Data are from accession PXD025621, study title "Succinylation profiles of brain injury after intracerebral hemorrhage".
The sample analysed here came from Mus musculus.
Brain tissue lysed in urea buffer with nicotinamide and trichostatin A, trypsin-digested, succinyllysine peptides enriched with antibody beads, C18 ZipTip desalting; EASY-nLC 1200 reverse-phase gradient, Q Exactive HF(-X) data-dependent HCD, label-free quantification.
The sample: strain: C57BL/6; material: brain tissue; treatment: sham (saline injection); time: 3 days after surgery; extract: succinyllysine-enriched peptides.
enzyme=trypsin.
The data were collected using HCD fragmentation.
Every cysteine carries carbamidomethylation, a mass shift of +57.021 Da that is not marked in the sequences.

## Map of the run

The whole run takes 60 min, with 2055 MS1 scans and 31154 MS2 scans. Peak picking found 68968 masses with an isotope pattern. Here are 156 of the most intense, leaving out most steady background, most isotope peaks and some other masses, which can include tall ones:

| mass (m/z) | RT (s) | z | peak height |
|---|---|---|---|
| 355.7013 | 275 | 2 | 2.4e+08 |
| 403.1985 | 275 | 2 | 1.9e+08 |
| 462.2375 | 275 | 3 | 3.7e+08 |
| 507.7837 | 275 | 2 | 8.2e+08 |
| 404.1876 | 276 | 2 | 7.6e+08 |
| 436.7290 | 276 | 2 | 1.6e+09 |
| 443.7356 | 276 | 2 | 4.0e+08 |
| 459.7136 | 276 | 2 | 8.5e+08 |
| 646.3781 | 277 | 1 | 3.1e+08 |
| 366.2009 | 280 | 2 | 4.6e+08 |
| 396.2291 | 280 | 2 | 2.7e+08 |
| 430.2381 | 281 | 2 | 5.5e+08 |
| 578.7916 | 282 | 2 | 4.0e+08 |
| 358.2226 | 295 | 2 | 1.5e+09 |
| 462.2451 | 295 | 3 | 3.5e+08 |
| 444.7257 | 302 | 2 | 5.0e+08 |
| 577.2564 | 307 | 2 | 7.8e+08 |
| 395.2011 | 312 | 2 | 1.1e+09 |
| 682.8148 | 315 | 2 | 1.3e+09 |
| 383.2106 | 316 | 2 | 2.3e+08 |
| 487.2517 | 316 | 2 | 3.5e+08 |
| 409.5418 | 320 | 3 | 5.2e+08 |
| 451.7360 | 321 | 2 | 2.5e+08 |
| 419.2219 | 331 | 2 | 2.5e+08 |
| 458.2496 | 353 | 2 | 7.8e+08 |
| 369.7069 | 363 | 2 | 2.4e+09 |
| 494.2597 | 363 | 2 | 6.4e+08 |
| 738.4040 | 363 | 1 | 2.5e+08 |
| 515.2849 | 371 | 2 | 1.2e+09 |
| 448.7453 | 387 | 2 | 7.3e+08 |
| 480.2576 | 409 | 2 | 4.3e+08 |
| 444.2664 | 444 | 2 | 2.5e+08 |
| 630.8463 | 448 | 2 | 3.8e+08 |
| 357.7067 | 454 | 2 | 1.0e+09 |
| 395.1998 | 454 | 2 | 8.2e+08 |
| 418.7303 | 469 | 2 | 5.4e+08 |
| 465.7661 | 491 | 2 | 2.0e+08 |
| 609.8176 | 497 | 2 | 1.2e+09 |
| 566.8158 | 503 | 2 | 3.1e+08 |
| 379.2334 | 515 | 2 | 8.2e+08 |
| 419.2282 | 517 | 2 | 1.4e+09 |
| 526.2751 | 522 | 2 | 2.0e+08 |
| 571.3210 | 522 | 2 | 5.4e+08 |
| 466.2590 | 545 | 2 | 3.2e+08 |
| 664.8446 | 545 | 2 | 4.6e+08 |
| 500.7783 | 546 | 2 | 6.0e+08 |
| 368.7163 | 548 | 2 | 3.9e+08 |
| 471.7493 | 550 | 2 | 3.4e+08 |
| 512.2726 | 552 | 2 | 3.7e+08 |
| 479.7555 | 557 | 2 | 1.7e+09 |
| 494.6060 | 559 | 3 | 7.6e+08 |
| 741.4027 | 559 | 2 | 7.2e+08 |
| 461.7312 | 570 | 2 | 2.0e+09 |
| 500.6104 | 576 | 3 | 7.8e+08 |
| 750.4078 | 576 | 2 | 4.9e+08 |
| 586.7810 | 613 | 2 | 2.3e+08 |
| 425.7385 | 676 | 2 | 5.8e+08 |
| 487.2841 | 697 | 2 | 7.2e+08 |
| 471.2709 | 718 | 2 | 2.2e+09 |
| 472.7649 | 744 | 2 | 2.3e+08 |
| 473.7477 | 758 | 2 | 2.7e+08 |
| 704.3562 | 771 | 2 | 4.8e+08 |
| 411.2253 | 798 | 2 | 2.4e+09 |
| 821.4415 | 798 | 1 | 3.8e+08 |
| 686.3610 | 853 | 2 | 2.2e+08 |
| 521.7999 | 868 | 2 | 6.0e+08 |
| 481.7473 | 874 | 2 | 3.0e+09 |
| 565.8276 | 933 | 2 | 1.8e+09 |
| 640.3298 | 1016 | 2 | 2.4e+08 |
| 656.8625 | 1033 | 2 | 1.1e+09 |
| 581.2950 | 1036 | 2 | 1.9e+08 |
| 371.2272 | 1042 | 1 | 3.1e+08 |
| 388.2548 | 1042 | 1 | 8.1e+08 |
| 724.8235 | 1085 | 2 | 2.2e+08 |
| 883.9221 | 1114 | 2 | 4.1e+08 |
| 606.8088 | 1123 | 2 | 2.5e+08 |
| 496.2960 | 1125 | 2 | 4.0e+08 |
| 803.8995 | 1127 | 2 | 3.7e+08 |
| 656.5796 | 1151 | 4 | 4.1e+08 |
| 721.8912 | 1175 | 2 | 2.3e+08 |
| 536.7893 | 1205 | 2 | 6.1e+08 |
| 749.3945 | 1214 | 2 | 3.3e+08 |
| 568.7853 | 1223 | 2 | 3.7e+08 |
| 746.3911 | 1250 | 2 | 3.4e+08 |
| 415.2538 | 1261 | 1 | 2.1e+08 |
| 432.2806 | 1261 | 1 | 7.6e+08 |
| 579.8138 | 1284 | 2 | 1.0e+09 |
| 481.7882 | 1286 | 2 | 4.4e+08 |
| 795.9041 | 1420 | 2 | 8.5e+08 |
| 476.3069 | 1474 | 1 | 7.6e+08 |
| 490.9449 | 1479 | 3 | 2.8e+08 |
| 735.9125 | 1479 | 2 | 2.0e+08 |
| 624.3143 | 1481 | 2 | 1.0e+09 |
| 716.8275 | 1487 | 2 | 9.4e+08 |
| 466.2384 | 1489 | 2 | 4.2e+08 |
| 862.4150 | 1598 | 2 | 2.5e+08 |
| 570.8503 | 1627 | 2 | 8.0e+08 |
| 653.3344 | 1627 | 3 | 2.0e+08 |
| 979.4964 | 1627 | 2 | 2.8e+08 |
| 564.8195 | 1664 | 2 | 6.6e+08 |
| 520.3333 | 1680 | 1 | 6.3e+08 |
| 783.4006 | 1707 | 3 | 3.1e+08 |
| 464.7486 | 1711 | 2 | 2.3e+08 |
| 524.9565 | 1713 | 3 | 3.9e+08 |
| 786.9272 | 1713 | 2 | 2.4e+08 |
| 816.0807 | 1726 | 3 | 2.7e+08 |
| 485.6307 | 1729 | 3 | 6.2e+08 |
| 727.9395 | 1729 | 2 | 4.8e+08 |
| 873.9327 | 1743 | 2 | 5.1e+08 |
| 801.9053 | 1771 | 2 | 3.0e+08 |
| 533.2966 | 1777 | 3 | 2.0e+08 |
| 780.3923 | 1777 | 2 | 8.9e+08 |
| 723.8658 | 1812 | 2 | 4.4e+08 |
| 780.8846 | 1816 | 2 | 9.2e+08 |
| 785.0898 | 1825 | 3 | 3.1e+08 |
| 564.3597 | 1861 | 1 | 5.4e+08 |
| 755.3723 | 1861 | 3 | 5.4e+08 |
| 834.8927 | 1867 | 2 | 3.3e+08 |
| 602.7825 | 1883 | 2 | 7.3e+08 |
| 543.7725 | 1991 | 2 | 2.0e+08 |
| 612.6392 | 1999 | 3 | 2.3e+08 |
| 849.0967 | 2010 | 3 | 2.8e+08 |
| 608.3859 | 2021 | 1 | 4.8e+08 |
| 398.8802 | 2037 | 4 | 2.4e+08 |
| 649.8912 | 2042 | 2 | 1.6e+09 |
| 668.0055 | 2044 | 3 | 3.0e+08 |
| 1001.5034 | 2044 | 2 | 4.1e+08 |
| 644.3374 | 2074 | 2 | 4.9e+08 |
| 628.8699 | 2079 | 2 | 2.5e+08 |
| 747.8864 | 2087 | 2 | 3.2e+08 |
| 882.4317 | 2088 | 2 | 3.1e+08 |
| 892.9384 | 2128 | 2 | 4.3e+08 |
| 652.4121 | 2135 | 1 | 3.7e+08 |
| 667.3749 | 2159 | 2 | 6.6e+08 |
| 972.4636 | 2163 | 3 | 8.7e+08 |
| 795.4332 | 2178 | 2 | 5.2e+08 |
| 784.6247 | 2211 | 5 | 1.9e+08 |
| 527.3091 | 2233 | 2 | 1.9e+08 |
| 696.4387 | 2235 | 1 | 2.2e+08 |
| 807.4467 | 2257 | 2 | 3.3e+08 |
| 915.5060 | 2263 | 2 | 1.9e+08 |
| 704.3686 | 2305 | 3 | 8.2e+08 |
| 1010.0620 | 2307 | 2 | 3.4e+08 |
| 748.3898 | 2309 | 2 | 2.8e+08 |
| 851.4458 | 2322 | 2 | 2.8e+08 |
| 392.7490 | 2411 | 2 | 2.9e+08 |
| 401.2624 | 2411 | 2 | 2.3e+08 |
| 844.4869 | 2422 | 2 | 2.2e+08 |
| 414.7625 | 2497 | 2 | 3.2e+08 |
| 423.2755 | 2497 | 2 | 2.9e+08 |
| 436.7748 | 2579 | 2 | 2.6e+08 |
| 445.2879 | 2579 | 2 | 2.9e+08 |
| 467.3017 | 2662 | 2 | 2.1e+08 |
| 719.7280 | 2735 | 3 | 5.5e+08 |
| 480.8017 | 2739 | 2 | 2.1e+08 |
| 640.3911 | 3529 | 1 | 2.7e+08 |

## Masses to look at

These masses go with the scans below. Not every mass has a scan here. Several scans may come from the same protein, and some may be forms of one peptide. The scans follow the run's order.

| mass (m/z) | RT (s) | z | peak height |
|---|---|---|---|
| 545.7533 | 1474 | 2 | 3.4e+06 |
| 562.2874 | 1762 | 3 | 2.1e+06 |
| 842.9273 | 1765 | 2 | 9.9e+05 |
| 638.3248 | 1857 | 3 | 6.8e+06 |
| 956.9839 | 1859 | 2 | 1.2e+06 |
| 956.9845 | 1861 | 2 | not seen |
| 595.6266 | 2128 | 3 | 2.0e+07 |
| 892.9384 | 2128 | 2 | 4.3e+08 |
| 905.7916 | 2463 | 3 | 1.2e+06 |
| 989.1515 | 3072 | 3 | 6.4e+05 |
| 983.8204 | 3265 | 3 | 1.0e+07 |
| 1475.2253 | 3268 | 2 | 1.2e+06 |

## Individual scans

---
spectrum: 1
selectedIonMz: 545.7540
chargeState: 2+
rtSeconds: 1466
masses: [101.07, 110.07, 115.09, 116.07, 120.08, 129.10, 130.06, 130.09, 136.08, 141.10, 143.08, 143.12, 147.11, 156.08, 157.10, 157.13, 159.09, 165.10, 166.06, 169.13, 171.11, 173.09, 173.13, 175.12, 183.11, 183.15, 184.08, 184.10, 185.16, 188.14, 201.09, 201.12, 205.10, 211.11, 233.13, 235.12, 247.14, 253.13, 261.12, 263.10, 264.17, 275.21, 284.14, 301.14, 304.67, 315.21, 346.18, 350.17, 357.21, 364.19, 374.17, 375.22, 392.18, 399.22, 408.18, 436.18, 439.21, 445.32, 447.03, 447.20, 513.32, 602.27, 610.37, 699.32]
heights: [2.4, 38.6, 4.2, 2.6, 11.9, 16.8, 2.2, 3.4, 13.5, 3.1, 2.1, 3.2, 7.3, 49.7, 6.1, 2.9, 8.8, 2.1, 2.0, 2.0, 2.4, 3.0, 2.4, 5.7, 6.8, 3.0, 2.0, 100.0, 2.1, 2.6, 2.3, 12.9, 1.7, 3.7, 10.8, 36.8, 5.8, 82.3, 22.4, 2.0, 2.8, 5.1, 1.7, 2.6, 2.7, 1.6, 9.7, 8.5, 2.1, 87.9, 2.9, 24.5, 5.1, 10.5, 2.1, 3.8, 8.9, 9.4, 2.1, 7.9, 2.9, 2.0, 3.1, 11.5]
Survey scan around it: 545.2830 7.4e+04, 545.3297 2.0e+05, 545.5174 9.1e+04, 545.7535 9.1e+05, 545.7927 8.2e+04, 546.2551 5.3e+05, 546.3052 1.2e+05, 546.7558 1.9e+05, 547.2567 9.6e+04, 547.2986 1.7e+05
Annotated peaks: 110.07 (immonium H), 136.08 (immonium Y), 156.08 (y1), 159.09 (immonium W), 201.12 (a1), 233.13 (int(YP-CO)), 235.12 (y2-H2O), 253.13 (y2), 261.12 (int(YP)), 284.14 (int(WP)), 350.17 (y5++), 364.19 (a2), 374.17 (b2-H2O), 392.18 (b2), 439.21 (y3), 447.20 (int(PYW)), 602.27 (y4), 699.32 (y5)
Suggested sequence: K[Succinyl]YPYWPH (0.90)
Protein: ATP synthase peripheral stalk subunit d, mitochondrial (Atp5pd, Q9DCX2)

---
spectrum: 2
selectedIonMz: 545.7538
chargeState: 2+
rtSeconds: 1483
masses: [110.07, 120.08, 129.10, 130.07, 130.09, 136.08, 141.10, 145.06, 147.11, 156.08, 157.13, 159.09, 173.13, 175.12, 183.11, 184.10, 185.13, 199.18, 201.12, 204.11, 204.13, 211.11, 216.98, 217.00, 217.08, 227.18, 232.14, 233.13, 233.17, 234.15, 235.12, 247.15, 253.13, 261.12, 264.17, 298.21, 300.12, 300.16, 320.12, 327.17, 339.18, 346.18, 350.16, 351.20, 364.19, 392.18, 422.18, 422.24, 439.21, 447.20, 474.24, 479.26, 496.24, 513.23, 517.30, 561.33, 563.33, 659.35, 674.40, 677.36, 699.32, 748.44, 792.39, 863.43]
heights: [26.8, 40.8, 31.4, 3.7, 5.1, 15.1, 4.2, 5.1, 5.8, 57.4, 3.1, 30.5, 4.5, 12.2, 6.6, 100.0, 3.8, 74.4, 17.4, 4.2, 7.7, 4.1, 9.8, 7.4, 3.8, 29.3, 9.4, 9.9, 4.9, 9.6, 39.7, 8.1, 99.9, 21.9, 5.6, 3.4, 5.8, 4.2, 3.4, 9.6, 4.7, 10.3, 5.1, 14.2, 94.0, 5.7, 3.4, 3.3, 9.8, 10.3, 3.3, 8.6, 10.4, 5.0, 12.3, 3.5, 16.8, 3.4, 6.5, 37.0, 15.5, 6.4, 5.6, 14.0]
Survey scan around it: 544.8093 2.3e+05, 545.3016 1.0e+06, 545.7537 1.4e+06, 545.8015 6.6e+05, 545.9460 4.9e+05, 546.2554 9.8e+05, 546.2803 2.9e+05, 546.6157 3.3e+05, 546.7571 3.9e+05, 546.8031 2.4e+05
Same precursor as scan 1 and at about the same time. Recurring here: scan 1's b2, y1, y2, y3, y5 and y5++.
Annotated peaks: 110.07 (immonium H), 136.08 (immonium Y), 156.08 (y1), 159.09 (immonium W), 201.12 (a1), 235.12 (y2-H2O), 253.13 (y2), 350.16 (y5++), 364.19 (a2), 392.18 (b2), 439.21 (y3), 447.20 (int(PYW)), 699.32 (y5)
Suggested sequence: K[Succinyl]YPYWPH (0.90)
Protein: ATP synthase peripheral stalk subunit d, mitochondrial (Atp5pd, Q9DCX2)

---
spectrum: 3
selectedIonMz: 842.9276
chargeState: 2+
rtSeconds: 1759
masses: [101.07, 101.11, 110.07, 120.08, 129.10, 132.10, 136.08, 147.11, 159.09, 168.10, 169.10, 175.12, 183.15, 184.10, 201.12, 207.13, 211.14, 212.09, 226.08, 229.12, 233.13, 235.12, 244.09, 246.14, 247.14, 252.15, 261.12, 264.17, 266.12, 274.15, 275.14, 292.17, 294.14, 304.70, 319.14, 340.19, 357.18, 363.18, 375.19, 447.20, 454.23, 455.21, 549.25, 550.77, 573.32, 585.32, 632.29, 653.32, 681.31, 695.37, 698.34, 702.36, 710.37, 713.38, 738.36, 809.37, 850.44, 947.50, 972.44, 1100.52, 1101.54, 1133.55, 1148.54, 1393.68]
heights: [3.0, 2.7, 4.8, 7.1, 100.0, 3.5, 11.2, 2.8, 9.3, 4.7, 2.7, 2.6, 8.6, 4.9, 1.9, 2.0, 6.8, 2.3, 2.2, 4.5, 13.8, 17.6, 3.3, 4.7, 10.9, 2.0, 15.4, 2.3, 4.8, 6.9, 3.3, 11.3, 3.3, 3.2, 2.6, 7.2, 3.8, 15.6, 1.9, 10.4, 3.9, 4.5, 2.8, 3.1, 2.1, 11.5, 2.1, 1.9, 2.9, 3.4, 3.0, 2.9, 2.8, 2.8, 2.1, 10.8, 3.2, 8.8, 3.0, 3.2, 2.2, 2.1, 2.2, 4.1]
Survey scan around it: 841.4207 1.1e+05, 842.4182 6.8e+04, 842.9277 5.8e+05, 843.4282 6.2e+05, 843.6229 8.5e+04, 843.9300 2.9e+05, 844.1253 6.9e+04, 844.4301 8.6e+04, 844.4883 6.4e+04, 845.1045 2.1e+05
Annotated peaks: 101.07 (immonium Q), 101.11 (a1), 110.07 (immonium H), 132.10 (y1), 136.08 (immonium Y), 159.09 (immonium W), 229.12 (y2-NH3), 246.14 (y2), 264.17 (a2), 274.15 (b2-H2O), 275.14 (b2-NH3), 292.17 (b2), 340.19 (int(PIE)), 357.18 (y3-H2O), 363.18 (int(PHQ)), 375.19 (y3), 447.20 (int(PYW)), 454.23 (int(PIEN)), 549.25 (int(WPHQ)), 550.77 (b8++), 585.32 (y5), 681.31 (int(PYWPH)), 695.37 (y6-H2O), 702.36 (int(PHQPIE)), 710.37 (a5), 713.38 (y6), 738.36 (b5), 809.37 (int(PYWPHQ)), 850.44 (y7), 947.50 (y8), 1100.52 (b8), 1393.68 (y11)
Suggested sequence: KYPYWPHQPIENL (0.99)
Protein: ATP synthase peripheral stalk subunit d, mitochondrial (Atp5pd, Q9DCX2)

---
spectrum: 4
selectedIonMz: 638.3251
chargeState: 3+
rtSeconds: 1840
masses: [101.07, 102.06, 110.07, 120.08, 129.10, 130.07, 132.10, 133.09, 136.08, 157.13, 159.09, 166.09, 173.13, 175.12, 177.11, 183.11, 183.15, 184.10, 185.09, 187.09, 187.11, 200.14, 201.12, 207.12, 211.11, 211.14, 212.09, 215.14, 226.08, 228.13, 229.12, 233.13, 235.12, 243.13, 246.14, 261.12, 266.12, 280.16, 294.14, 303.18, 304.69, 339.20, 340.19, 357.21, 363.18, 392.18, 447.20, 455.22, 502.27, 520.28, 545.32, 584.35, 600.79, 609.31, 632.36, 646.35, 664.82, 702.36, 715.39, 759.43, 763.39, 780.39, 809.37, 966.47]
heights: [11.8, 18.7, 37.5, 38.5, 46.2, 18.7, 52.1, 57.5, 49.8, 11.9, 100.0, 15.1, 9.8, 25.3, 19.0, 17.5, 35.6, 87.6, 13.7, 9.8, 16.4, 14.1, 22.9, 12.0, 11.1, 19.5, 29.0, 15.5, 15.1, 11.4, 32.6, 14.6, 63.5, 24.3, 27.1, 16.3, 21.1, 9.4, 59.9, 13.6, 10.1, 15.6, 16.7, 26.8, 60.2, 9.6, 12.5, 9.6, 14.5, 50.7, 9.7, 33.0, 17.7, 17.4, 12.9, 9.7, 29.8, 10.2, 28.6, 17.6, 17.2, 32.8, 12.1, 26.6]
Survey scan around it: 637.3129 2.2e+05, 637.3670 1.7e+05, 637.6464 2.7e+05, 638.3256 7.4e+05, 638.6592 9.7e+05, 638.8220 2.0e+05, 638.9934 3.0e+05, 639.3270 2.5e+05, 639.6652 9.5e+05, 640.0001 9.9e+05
Compared with scan 3, the neutral mass is about 228.11 Da heavier. Shared peaks include that scan's y1 and y2. Moved by the same mass, divided by the ion's charge: that scan's b2 to 520.28 (b3 here), b5 to 966.47 (b6 here), b8++ to 664.82 (b9++ here).
Annotated peaks: 101.07 (immonium Q), 102.06 (immonium E), 110.07 (immonium H), 132.10 (y1), 136.08 (immonium Y), 159.09 (immonium W), 228.13 (y2-H2O), 229.12 (y2-NH3), 246.14 (y2), 339.20 (b2-H2O), 340.19 (b2-NH3), 357.21 (b2), 363.18 (int(PHQ)), 447.20 (int(PYW)), 502.27 (b3-H2O), 520.28 (b3), 600.79 (b8++), 664.82 (b9++), 702.36 (int(PHQPIE)), 780.39 (b5), 809.37 (int(PYWPHQ)), 966.47 (b6)
Suggested sequence: KK[Succinyl]YPYWPHQPIENL (0.95) / K[Succinyl]KYPYWPHQPIENL (0.05)
Protein: ATP synthase peripheral stalk subunit d, mitochondrial (Atp5pd, Q9DCX2)

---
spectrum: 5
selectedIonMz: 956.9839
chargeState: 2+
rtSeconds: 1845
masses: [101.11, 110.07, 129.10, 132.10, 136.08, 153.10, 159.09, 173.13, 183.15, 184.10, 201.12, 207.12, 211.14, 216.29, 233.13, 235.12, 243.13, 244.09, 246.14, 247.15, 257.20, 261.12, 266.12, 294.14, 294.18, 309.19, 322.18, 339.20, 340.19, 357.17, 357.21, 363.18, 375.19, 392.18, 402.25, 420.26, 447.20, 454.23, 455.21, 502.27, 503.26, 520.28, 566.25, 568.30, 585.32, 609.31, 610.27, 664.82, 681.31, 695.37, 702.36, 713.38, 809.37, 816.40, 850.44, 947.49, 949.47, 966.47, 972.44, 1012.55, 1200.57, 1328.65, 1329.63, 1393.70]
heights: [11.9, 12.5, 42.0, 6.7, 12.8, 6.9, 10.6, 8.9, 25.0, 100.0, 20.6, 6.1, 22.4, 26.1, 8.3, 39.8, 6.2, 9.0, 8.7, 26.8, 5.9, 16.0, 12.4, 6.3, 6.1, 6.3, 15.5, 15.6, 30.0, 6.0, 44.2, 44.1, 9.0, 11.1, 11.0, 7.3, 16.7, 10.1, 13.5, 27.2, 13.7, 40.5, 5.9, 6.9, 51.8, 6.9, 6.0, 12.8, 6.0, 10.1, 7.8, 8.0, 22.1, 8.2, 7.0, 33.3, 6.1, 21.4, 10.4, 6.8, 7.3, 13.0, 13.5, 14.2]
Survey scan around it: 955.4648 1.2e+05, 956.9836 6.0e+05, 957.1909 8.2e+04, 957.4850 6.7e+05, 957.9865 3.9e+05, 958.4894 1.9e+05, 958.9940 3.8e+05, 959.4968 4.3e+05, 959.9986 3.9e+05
The same neutral mass as scan 4, in a different charge state and at about the same time. The peaks in common include that scan's b2, b3, b6, b9++, y1 and y2.
Annotated peaks: 101.11 (a1), 110.07 (immonium H), 132.10 (y1), 136.08 (immonium Y), 159.09 (immonium W), 183.15 (int(PI-CO)), 207.12 (int(PH-CO)), 211.14 (int(PI)), 233.13 (int(YP-CO)), 235.12 (int(PH)), 243.13 (int(IE)), 244.09 (int(EN)), 246.14 (y2), 261.12 (int(YP)), 266.12 (int(HQ)), 339.20 (b2-H2O), 340.19 (b2-NH3), 357.17 (y3-H2O), 357.21 (b2), 363.18 (int(PHQ)), 375.19 (y3), 392.18 (int(K[Succinyl]Y)), 447.20 (int(PYW)), 454.23 (int(PIEN)), 502.27 (b3-H2O), 503.26 (b3-NH3), 520.28 (b3), 568.30 (y5-NH3), 585.32 (y5), 610.27 (int(YPYW)), 664.82 (b9++), 681.31 (int(PYWPH)), 695.37 (y6-H2O), 702.36 (int(PHQPIE)), 713.38 (y6), 809.37 (int(PYWPHQ)), 850.44 (y7), 947.49 (y8), 966.47 (b6), 1328.65 (b9), 1393.70 (y11)
Suggested sequence: KK[Succinyl]YPYWPHQPIENL (0.55) / K[Succinyl]KYPYWPHQPIENL (0.45)
Protein: ATP synthase peripheral stalk subunit d, mitochondrial (Atp5pd, Q9DCX2)

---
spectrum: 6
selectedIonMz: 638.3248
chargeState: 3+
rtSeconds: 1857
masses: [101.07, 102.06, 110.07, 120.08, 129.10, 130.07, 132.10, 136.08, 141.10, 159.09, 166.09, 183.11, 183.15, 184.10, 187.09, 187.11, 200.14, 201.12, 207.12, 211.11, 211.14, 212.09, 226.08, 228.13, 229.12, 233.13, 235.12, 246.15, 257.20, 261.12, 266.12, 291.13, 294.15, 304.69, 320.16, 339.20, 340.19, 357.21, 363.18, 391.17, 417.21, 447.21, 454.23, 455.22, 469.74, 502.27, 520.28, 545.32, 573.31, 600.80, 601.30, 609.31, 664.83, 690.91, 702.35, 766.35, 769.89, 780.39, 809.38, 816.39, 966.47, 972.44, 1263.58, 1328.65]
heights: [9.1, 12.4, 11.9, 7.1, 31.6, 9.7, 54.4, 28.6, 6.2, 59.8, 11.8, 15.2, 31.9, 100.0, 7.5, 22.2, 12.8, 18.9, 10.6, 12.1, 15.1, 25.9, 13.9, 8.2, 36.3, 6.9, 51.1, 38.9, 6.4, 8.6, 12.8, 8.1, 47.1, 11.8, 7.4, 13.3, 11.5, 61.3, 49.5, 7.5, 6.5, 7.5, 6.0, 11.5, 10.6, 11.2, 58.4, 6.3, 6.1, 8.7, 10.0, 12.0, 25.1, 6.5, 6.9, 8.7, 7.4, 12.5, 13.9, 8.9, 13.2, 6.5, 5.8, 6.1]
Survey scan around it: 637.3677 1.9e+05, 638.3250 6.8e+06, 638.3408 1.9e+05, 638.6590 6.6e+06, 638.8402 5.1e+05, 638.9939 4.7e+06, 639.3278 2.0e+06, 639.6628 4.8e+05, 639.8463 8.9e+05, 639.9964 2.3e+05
The same precursor as scan 4 and at about the same time. The peaks in common include scan 4's b2, b3, b5, b6, b8++, b9++, y1 and y2.
Annotated peaks: 101.07 (immonium Q), 102.06 (immonium E), 110.07 (immonium H), 132.10 (y1), 136.08 (immonium Y), 159.09 (immonium W), 228.13 (y2-H2O), 229.12 (y2-NH3), 246.15 (y2), 339.20 (b2-H2O), 340.19 (b2-NH3), 357.21 (b2), 363.18 (int(PHQ)), 417.21 (y7-NH3++), 447.21 (int(PYW)), 454.23 (int(PIEN)), 502.27 (b3-H2O), 520.28 (b3), 573.31 (int(PHQPI)), 600.80 (b8++), 601.30 (b8++ 13C), 664.83 (b9++), 702.35 (int(PHQPIE)), 769.89 (b11++), 780.39 (b5), 809.38 (int(PYWPHQ)), 966.47 (b6), 1328.65 (b9)
Suggested sequence: KK[Succinyl]YPYWPHQPIENL (0.95)
Protein: ATP synthase peripheral stalk subunit d, mitochondrial (Atp5pd, Q9DCX2)

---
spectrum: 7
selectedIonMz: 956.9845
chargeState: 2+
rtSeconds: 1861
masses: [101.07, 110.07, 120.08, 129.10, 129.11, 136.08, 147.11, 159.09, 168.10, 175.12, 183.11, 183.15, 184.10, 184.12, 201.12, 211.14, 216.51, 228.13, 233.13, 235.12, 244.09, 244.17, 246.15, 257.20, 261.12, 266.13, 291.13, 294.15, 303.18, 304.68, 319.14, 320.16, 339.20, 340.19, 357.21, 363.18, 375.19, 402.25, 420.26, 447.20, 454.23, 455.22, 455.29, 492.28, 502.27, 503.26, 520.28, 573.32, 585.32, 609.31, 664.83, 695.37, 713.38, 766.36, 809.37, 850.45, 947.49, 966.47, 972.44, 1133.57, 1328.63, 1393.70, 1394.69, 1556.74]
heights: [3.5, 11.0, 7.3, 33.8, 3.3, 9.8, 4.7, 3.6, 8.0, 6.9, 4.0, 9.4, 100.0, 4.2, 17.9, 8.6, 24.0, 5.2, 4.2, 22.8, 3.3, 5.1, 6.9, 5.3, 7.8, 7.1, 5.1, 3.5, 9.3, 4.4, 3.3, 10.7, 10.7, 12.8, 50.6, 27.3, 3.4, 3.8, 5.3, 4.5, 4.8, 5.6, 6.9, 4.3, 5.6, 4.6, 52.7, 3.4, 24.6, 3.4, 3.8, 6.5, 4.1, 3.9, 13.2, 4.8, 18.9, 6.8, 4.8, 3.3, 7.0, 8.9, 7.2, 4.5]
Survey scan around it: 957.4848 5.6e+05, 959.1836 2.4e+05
The same neutral mass as scan 4, at another charge and at about the same time. A modification may sit on another residue here, which would move the fragments between the two sites. Recurring here: that scan's b2, b3, b6, b9++ and y2.
Annotated peaks: 101.07 (immonium Q), 110.07 (immonium H), 136.08 (immonium Y), 159.09 (immonium W), 183.15 (int(PI-CO)), 201.12 (a1), 211.14 (int(PI)), 228.13 (y2-H2O), 233.13 (int(YP-CO)), 235.12 (int(PH)), 244.09 (int(EN)), 246.15 (y2), 261.12 (int(YP)), 266.13 (int(HQ)), 339.20 (b2-H2O), 340.19 (b2-NH3), 357.21 (b2), 363.18 (int(PHQ)), 375.19 (y3), 447.20 (int(PYW)), 454.23 (int(PIEN)), 492.28 (a3), 502.27 (b3-H2O), 520.28 (b3), 585.32 (y5), 664.83 (b9++), 695.37 (y6-H2O), 713.38 (y6), 809.37 (int(PYWPHQ)), 850.45 (y7), 947.49 (y8), 966.47 (b6), 1133.57 (y9), 1328.63 (b9), 1393.70 (y11), 1556.74 (y12)
Suggested sequence: K[Succinyl]KYPYWPHQPIENL (0.75) / KK[Succinyl]YPYWPHQPIENL (0.25)
Protein: ATP synthase peripheral stalk subunit d, mitochondrial (Atp5pd, Q9DCX2)

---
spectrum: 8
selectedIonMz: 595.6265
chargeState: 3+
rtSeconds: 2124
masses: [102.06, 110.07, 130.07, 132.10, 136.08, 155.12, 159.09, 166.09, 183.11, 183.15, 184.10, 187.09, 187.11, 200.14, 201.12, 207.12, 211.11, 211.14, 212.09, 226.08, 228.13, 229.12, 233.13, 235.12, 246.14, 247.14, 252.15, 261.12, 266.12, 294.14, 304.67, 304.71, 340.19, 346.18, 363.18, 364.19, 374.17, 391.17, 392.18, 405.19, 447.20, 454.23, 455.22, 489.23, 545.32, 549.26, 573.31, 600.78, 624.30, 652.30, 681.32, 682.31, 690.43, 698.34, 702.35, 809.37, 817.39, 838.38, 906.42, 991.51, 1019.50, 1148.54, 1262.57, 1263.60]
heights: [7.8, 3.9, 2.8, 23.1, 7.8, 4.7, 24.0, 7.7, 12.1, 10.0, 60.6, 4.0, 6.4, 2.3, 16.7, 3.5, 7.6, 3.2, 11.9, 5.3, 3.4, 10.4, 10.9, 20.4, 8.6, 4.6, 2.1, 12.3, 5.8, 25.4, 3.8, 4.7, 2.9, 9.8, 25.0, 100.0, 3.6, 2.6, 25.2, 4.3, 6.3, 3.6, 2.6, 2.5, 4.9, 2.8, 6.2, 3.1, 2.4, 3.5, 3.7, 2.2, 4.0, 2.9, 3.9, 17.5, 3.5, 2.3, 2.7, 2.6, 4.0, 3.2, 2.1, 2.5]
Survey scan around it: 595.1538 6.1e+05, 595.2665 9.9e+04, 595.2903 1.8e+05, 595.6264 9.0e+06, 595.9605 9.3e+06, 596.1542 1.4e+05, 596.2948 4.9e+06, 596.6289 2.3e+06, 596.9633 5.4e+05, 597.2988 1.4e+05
Relative to scan 3, the neutral mass is about 100.02 Da heavier. Shared peaks include that scan's y1 and y2. Shifted by that mass, divided by the ion's charge: scan 3's b2 to 392.18, b5 to 838.38, b8++ to 600.78.
Annotated peaks: 102.06 (immonium E), 110.07 (immonium H), 132.10 (y1), 136.08 (immonium Y), 159.09 (immonium W), 201.12 (a1), 228.13 (y2-H2O), 229.12 (y2-NH3), 246.14 (y2), 340.19 (int(PIE)), 363.18 (int(PHQ)), 364.19 (a2), 374.17 (b2-H2O), 392.18 (b2), 447.20 (int(PYW)), 454.23 (int(PIEN)), 489.23 (b3), 549.26 (int(WPHQ)), 600.78 (b8++), 652.30 (b4), 681.32 (int(PYWPH)), 809.37 (int(PYWPHQ)), 838.38 (b5)
Suggested sequence: K[Succinyl]YPYWPHQPIENL (0.99)
Protein: ATP synthase peripheral stalk subunit d, mitochondrial (Atp5pd, Q9DCX2)

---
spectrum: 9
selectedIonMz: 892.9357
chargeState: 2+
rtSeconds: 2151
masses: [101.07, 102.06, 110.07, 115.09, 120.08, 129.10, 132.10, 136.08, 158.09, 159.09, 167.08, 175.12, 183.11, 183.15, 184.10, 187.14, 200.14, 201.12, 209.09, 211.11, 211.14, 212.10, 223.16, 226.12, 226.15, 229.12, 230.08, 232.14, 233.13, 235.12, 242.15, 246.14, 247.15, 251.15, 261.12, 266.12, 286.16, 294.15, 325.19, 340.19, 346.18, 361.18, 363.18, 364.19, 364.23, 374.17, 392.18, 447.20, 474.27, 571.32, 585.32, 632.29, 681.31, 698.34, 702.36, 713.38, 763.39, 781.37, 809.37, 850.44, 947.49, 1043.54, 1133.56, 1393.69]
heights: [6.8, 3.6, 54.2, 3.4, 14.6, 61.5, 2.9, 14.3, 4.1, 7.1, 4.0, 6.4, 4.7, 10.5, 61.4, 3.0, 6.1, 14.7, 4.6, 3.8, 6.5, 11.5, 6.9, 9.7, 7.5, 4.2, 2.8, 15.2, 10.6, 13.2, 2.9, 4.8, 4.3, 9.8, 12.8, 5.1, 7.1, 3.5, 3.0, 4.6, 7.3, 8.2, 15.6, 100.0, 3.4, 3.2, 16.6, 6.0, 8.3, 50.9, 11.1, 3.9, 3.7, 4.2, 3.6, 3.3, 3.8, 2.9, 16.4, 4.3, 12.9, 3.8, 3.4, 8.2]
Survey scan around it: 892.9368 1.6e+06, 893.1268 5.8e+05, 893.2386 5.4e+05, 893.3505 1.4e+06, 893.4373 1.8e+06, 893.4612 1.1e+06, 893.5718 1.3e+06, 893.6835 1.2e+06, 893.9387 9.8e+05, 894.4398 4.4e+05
The same neutral mass as scan 8, in a different charge state and at about the same time. The peaks in common include scan 8's b2, y1 and y2.
Annotated peaks: 101.07 (immonium Q), 102.06 (immonium E), 110.07 (immonium H), 132.10 (y1), 136.08 (immonium Y), 159.09 (immonium W), 201.12 (a1), 229.12 (y2-NH3), 246.14 (y2), 363.18 (int(PHQ)), 364.19 (a2), 374.17 (b2-H2O), 392.18 (b2), 447.20 (int(PYW)), 585.32 (y5), 681.31 (int(PYWPH)), 702.36 (int(PHQPIE)), 713.38 (y6), 809.37 (int(PYWPHQ)), 850.44 (y7), 947.49 (y8), 1393.69 (y11)
Suggested sequence: K[Succinyl]YPYWPHQPIENL (0.99)
Protein: ATP synthase peripheral stalk subunit d, mitochondrial (Atp5pd, Q9DCX2)

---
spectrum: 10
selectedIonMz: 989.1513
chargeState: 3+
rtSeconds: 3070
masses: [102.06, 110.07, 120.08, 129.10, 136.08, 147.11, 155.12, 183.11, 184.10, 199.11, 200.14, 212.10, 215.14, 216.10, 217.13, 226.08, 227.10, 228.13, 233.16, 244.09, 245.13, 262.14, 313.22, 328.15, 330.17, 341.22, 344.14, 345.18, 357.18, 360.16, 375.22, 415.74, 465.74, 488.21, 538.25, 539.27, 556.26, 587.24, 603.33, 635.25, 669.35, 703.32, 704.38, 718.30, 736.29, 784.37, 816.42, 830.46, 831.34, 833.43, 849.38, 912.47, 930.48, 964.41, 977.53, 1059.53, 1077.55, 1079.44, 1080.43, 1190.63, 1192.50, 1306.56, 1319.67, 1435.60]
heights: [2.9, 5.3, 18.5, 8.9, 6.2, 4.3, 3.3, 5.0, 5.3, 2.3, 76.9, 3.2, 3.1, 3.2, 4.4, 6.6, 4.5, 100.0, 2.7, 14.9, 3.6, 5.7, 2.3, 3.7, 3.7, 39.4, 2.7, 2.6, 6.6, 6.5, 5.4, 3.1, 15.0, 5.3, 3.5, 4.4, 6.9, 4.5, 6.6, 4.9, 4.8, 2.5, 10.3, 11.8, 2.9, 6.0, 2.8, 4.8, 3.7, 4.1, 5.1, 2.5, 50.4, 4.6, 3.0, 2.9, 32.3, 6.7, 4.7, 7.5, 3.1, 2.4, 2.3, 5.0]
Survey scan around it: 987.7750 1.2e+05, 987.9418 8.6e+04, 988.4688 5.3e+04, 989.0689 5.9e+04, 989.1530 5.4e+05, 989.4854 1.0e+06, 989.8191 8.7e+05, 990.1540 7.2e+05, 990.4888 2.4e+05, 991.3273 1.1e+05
Annotated peaks: 102.06 (immonium E), 120.08 (immonium F), 129.10 (y1-H2O), 147.11 (y1), 199.11 (int(PE-CO)), 200.14 (a2), 215.14 (int(TI)), 216.10 (int(DQ-CO)), 217.13 (int(PF-CO)), 227.10 (int(PE)), 228.13 (b2), 244.09 (int(DQ)), 245.13 (int(PF)), 262.14 (y2), 313.22 (a3), 328.15 (int(PET)), 330.17 (int(TK[Succinyl])), 341.22 (b3), 344.14 (int(IDD)), 357.18 (int(LNE)), 360.16 (int(PFD)), 375.22 (y3), 465.74 (y7++), 488.21 (int(PFDQ)), 539.27 (y8++), 556.26 (int(PETK[Succinyl])), 603.33 (y4), 635.25 (int(PFDQM[Oxidation])), 669.35 (int(PETK[Succinyl]L)), 704.38 (y5), 736.29 (int(PFDQM[Oxidation]T)), 784.37 (int(PETK[Succinyl]LD)), 833.43 (y6), 912.47 (y7-H2O), 930.48 (y7), 1059.53 (y8-H2O), 1077.55 (y8), 1190.63 (y9), 1319.67 (y10)
Suggested sequence: NIIPFDQM[Oxidation]TIDDLNEIFPETK[Succinyl]LDK (0.99)
Protein: ATP synthase peripheral stalk subunit d, mitochondrial (Atp5pd, Q9DCX2)

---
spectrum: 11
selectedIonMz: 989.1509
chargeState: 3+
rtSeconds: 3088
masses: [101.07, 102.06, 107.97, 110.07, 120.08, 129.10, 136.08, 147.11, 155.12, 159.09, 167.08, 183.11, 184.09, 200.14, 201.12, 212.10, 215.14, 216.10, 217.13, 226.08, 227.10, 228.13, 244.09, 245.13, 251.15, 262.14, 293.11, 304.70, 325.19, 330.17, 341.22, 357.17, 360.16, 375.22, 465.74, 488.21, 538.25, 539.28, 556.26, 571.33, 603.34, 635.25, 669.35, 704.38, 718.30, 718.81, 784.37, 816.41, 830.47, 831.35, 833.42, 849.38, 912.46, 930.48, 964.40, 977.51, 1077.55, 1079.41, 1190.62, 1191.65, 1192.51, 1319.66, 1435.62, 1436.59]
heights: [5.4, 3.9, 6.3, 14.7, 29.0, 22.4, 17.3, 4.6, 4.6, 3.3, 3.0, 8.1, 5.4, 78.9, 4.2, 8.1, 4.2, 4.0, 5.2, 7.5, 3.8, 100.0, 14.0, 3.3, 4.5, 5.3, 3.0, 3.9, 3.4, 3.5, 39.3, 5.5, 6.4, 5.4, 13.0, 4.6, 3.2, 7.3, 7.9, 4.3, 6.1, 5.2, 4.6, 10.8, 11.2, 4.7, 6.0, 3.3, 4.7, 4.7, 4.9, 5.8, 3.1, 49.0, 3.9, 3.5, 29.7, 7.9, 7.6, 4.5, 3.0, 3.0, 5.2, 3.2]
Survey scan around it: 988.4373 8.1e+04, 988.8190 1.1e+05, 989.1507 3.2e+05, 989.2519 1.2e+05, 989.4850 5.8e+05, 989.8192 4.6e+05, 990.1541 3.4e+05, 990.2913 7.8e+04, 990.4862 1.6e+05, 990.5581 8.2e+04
Same precursor as scan 10 and at about the same time. Recurring here: that scan's y5, y6, y7, y7++, y8, y8++, y9 and y10.
Annotated peaks: 101.07 (immonium Q), 102.06 (immonium E), 120.08 (immonium F), 129.10 (y1-H2O), 147.11 (y1), 200.14 (a2), 215.14 (int(TI)), 216.10 (int(DQ-CO)), 217.13 (int(PF-CO)), 227.10 (int(PE)), 228.13 (b2), 244.09 (int(DQ)), 245.13 (int(PF)), 262.14 (y2), 330.17 (int(TK[Succinyl])), 341.22 (b3), 357.17 (int(LNE)), 360.16 (int(PFD)), 375.22 (y3), 465.74 (y7++), 488.21 (int(PFDQ)), 539.28 (y8++), 556.26 (int(PETK[Succinyl])), 603.34 (y4), 635.25 (int(PFDQM[Oxidation])), 669.35 (int(PETK[Succinyl]L)), 704.38 (y5), 784.37 (int(PETK[Succinyl]LD)), 833.42 (y6), 912.46 (y7-H2O), 930.48 (y7), 1077.55 (y8), 1190.62 (y9), 1319.66 (y10)
Suggested sequence: NIIPFDQM[Oxidation]TIDDLNEIFPETK[Succinyl]LDK (0.99)
Protein: ATP synthase peripheral stalk subunit d, mitochondrial (Atp5pd, Q9DCX2)

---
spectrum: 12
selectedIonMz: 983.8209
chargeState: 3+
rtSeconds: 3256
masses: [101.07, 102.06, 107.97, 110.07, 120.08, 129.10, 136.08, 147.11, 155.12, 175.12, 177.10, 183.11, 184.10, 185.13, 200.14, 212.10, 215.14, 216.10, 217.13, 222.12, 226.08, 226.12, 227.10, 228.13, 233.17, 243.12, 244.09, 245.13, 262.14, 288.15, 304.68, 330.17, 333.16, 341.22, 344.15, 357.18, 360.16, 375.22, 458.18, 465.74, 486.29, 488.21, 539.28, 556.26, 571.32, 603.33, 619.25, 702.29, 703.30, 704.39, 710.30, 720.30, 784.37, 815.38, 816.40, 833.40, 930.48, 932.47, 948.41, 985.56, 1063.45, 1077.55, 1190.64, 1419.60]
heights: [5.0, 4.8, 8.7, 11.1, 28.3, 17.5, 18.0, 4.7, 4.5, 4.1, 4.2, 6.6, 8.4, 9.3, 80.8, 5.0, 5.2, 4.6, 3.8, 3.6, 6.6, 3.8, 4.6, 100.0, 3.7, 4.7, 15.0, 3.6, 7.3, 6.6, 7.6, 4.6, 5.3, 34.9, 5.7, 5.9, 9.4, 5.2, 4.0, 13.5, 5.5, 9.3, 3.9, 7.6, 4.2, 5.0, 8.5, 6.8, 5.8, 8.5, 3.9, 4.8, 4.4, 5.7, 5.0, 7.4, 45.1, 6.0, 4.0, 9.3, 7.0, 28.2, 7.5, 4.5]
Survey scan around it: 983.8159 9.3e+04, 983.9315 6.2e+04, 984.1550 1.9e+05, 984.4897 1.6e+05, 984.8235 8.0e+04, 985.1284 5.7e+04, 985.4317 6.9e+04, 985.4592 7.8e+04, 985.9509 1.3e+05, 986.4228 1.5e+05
Against scan 11, the neutral mass is about 15.99 Da lighter. Recurring here: scan 11's y3, y4, y5, y7, y7++, y8, y8++ and y9.
Annotated peaks: 101.07 (immonium Q), 102.06 (immonium E), 120.08 (immonium F), 129.10 (y1-H2O), 147.11 (y1), 200.14 (a2), 215.14 (int(TI)), 216.10 (int(DQ-CO)), 217.13 (int(PF-CO)), 227.10 (int(PE)), 228.13 (b2), 244.09 (int(DQ)), 245.13 (int(PF)), 262.14 (y2), 330.17 (int(TK[Succinyl])), 341.22 (b3), 344.15 (int(IDD)), 357.18 (int(LNE)), 360.16 (int(PFD)), 375.22 (y3), 465.74 (y7++), 488.21 (int(PFDQ)), 539.28 (y8++), 556.26 (int(PETK[Succinyl])), 603.33 (y4), 704.39 (y5), 720.30 (int(PFDQMT)), 816.40 (y6-NH3), 930.48 (y7), 1077.55 (y8), 1190.64 (y9)
Suggested sequence: NIIPFDQMTIDDLNEIFPETK[Succinyl]LDK (0.90)
Protein: ATP synthase peripheral stalk subunit d, mitochondrial (Atp5pd, Q9DCX2)

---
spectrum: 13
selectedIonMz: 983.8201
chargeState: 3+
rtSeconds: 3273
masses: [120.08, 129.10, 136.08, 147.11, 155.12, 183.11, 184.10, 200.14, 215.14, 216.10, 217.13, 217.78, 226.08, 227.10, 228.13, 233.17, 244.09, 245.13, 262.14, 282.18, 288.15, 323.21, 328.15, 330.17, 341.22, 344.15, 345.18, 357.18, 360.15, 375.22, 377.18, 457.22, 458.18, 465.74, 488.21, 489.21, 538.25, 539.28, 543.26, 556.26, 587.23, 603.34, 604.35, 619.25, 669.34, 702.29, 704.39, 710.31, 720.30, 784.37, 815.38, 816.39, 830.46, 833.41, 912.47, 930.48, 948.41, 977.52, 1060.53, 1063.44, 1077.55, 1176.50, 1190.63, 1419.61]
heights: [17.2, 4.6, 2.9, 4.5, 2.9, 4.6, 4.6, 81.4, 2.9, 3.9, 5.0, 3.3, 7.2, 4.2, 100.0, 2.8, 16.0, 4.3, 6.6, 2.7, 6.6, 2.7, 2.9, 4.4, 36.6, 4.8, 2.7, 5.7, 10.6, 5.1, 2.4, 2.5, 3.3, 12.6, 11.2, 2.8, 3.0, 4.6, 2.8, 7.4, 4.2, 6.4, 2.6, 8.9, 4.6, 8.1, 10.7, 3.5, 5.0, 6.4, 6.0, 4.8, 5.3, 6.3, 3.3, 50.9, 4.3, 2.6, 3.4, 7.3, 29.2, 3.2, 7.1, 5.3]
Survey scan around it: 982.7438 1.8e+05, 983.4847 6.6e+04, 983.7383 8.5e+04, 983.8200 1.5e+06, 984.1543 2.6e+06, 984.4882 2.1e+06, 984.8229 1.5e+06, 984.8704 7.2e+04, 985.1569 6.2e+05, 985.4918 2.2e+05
The same precursor as scan 12 and at about the same time. Recurring here: scan 12's y2, y3, y4, y7, y7++, y8, y8++ and y9.
Annotated peaks: 120.08 (immonium F), 129.10 (y1-H2O), 147.11 (y1), 200.14 (a2), 215.14 (int(TI)), 216.10 (int(DQ-CO)), 217.13 (int(PF-CO)), 227.10 (int(PE)), 228.13 (b2), 244.09 (int(DQ)), 245.13 (int(PF)), 262.14 (y2), 323.21 (b3-H2O), 328.15 (int(PET)), 330.17 (int(TK[Succinyl])), 341.22 (b3), 344.15 (int(IDD)), 357.18 (int(LNE)), 360.15 (int(PFD)), 375.22 (y3), 465.74 (y7++), 488.21 (int(PFDQ)), 539.28 (y8++), 556.26 (int(PETK[Succinyl])), 603.34 (y4), 619.25 (int(PFDQM)), 669.34 (int(PETK[Succinyl]L)), 720.30 (int(PFDQMT)), 784.37 (int(PETK[Succinyl]LD)), 816.39 (y6-NH3), 912.47 (y7-H2O), 930.48 (y7), 1077.55 (y8), 1190.63 (y9)
Suggested sequence: NIIPFDQMTIDDLNEIFPETK[Succinyl]LDK (0.99)
Protein: ATP synthase peripheral stalk subunit d, mitochondrial (Atp5pd, Q9DCX2)

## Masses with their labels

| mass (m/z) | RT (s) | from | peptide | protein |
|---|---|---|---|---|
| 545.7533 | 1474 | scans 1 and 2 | K[Succinyl]YPYWPH | Atp5pd |
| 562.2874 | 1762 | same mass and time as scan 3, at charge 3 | KYPYWPHQPIENL | Atp5pd |
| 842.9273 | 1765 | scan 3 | KYPYWPHQPIENL | Atp5pd |
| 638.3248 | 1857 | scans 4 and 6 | KK[Succinyl]YPYWPHQPIENL | Atp5pd |
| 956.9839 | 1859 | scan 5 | KK[Succinyl]YPYWPHQPIENL (site uncertain) | Atp5pd |
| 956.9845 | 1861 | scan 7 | K[Succinyl]KYPYWPHQPIENL (site uncertain) | Atp5pd |
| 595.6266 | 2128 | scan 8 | K[Succinyl]YPYWPHQPIENL | Atp5pd |
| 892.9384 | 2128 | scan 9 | K[Succinyl]YPYWPHQPIENL | Atp5pd |
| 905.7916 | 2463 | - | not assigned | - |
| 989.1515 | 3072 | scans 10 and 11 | NIIPFDQM[Oxidation]TIDDLNEIFPETK[Succinyl]LDK | Atp5pd |
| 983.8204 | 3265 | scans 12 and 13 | NIIPFDQMTIDDLNEIFPETK[Succinyl]LDK | Atp5pd |
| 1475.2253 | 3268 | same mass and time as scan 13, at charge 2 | NIIPFDQMTIDDLNEIFPETK[Succinyl]LDK | Atp5pd |

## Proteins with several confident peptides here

- Scans 1, 2, 3, 4, 5, 6, 7, 8, 9, 10, 11, 12 and 13: 4 peptides of ATP synthase peripheral stalk subunit d, mitochondrial (Atp5pd, Q9DCX2). These scans cover residues 124-161 of its 161 residues.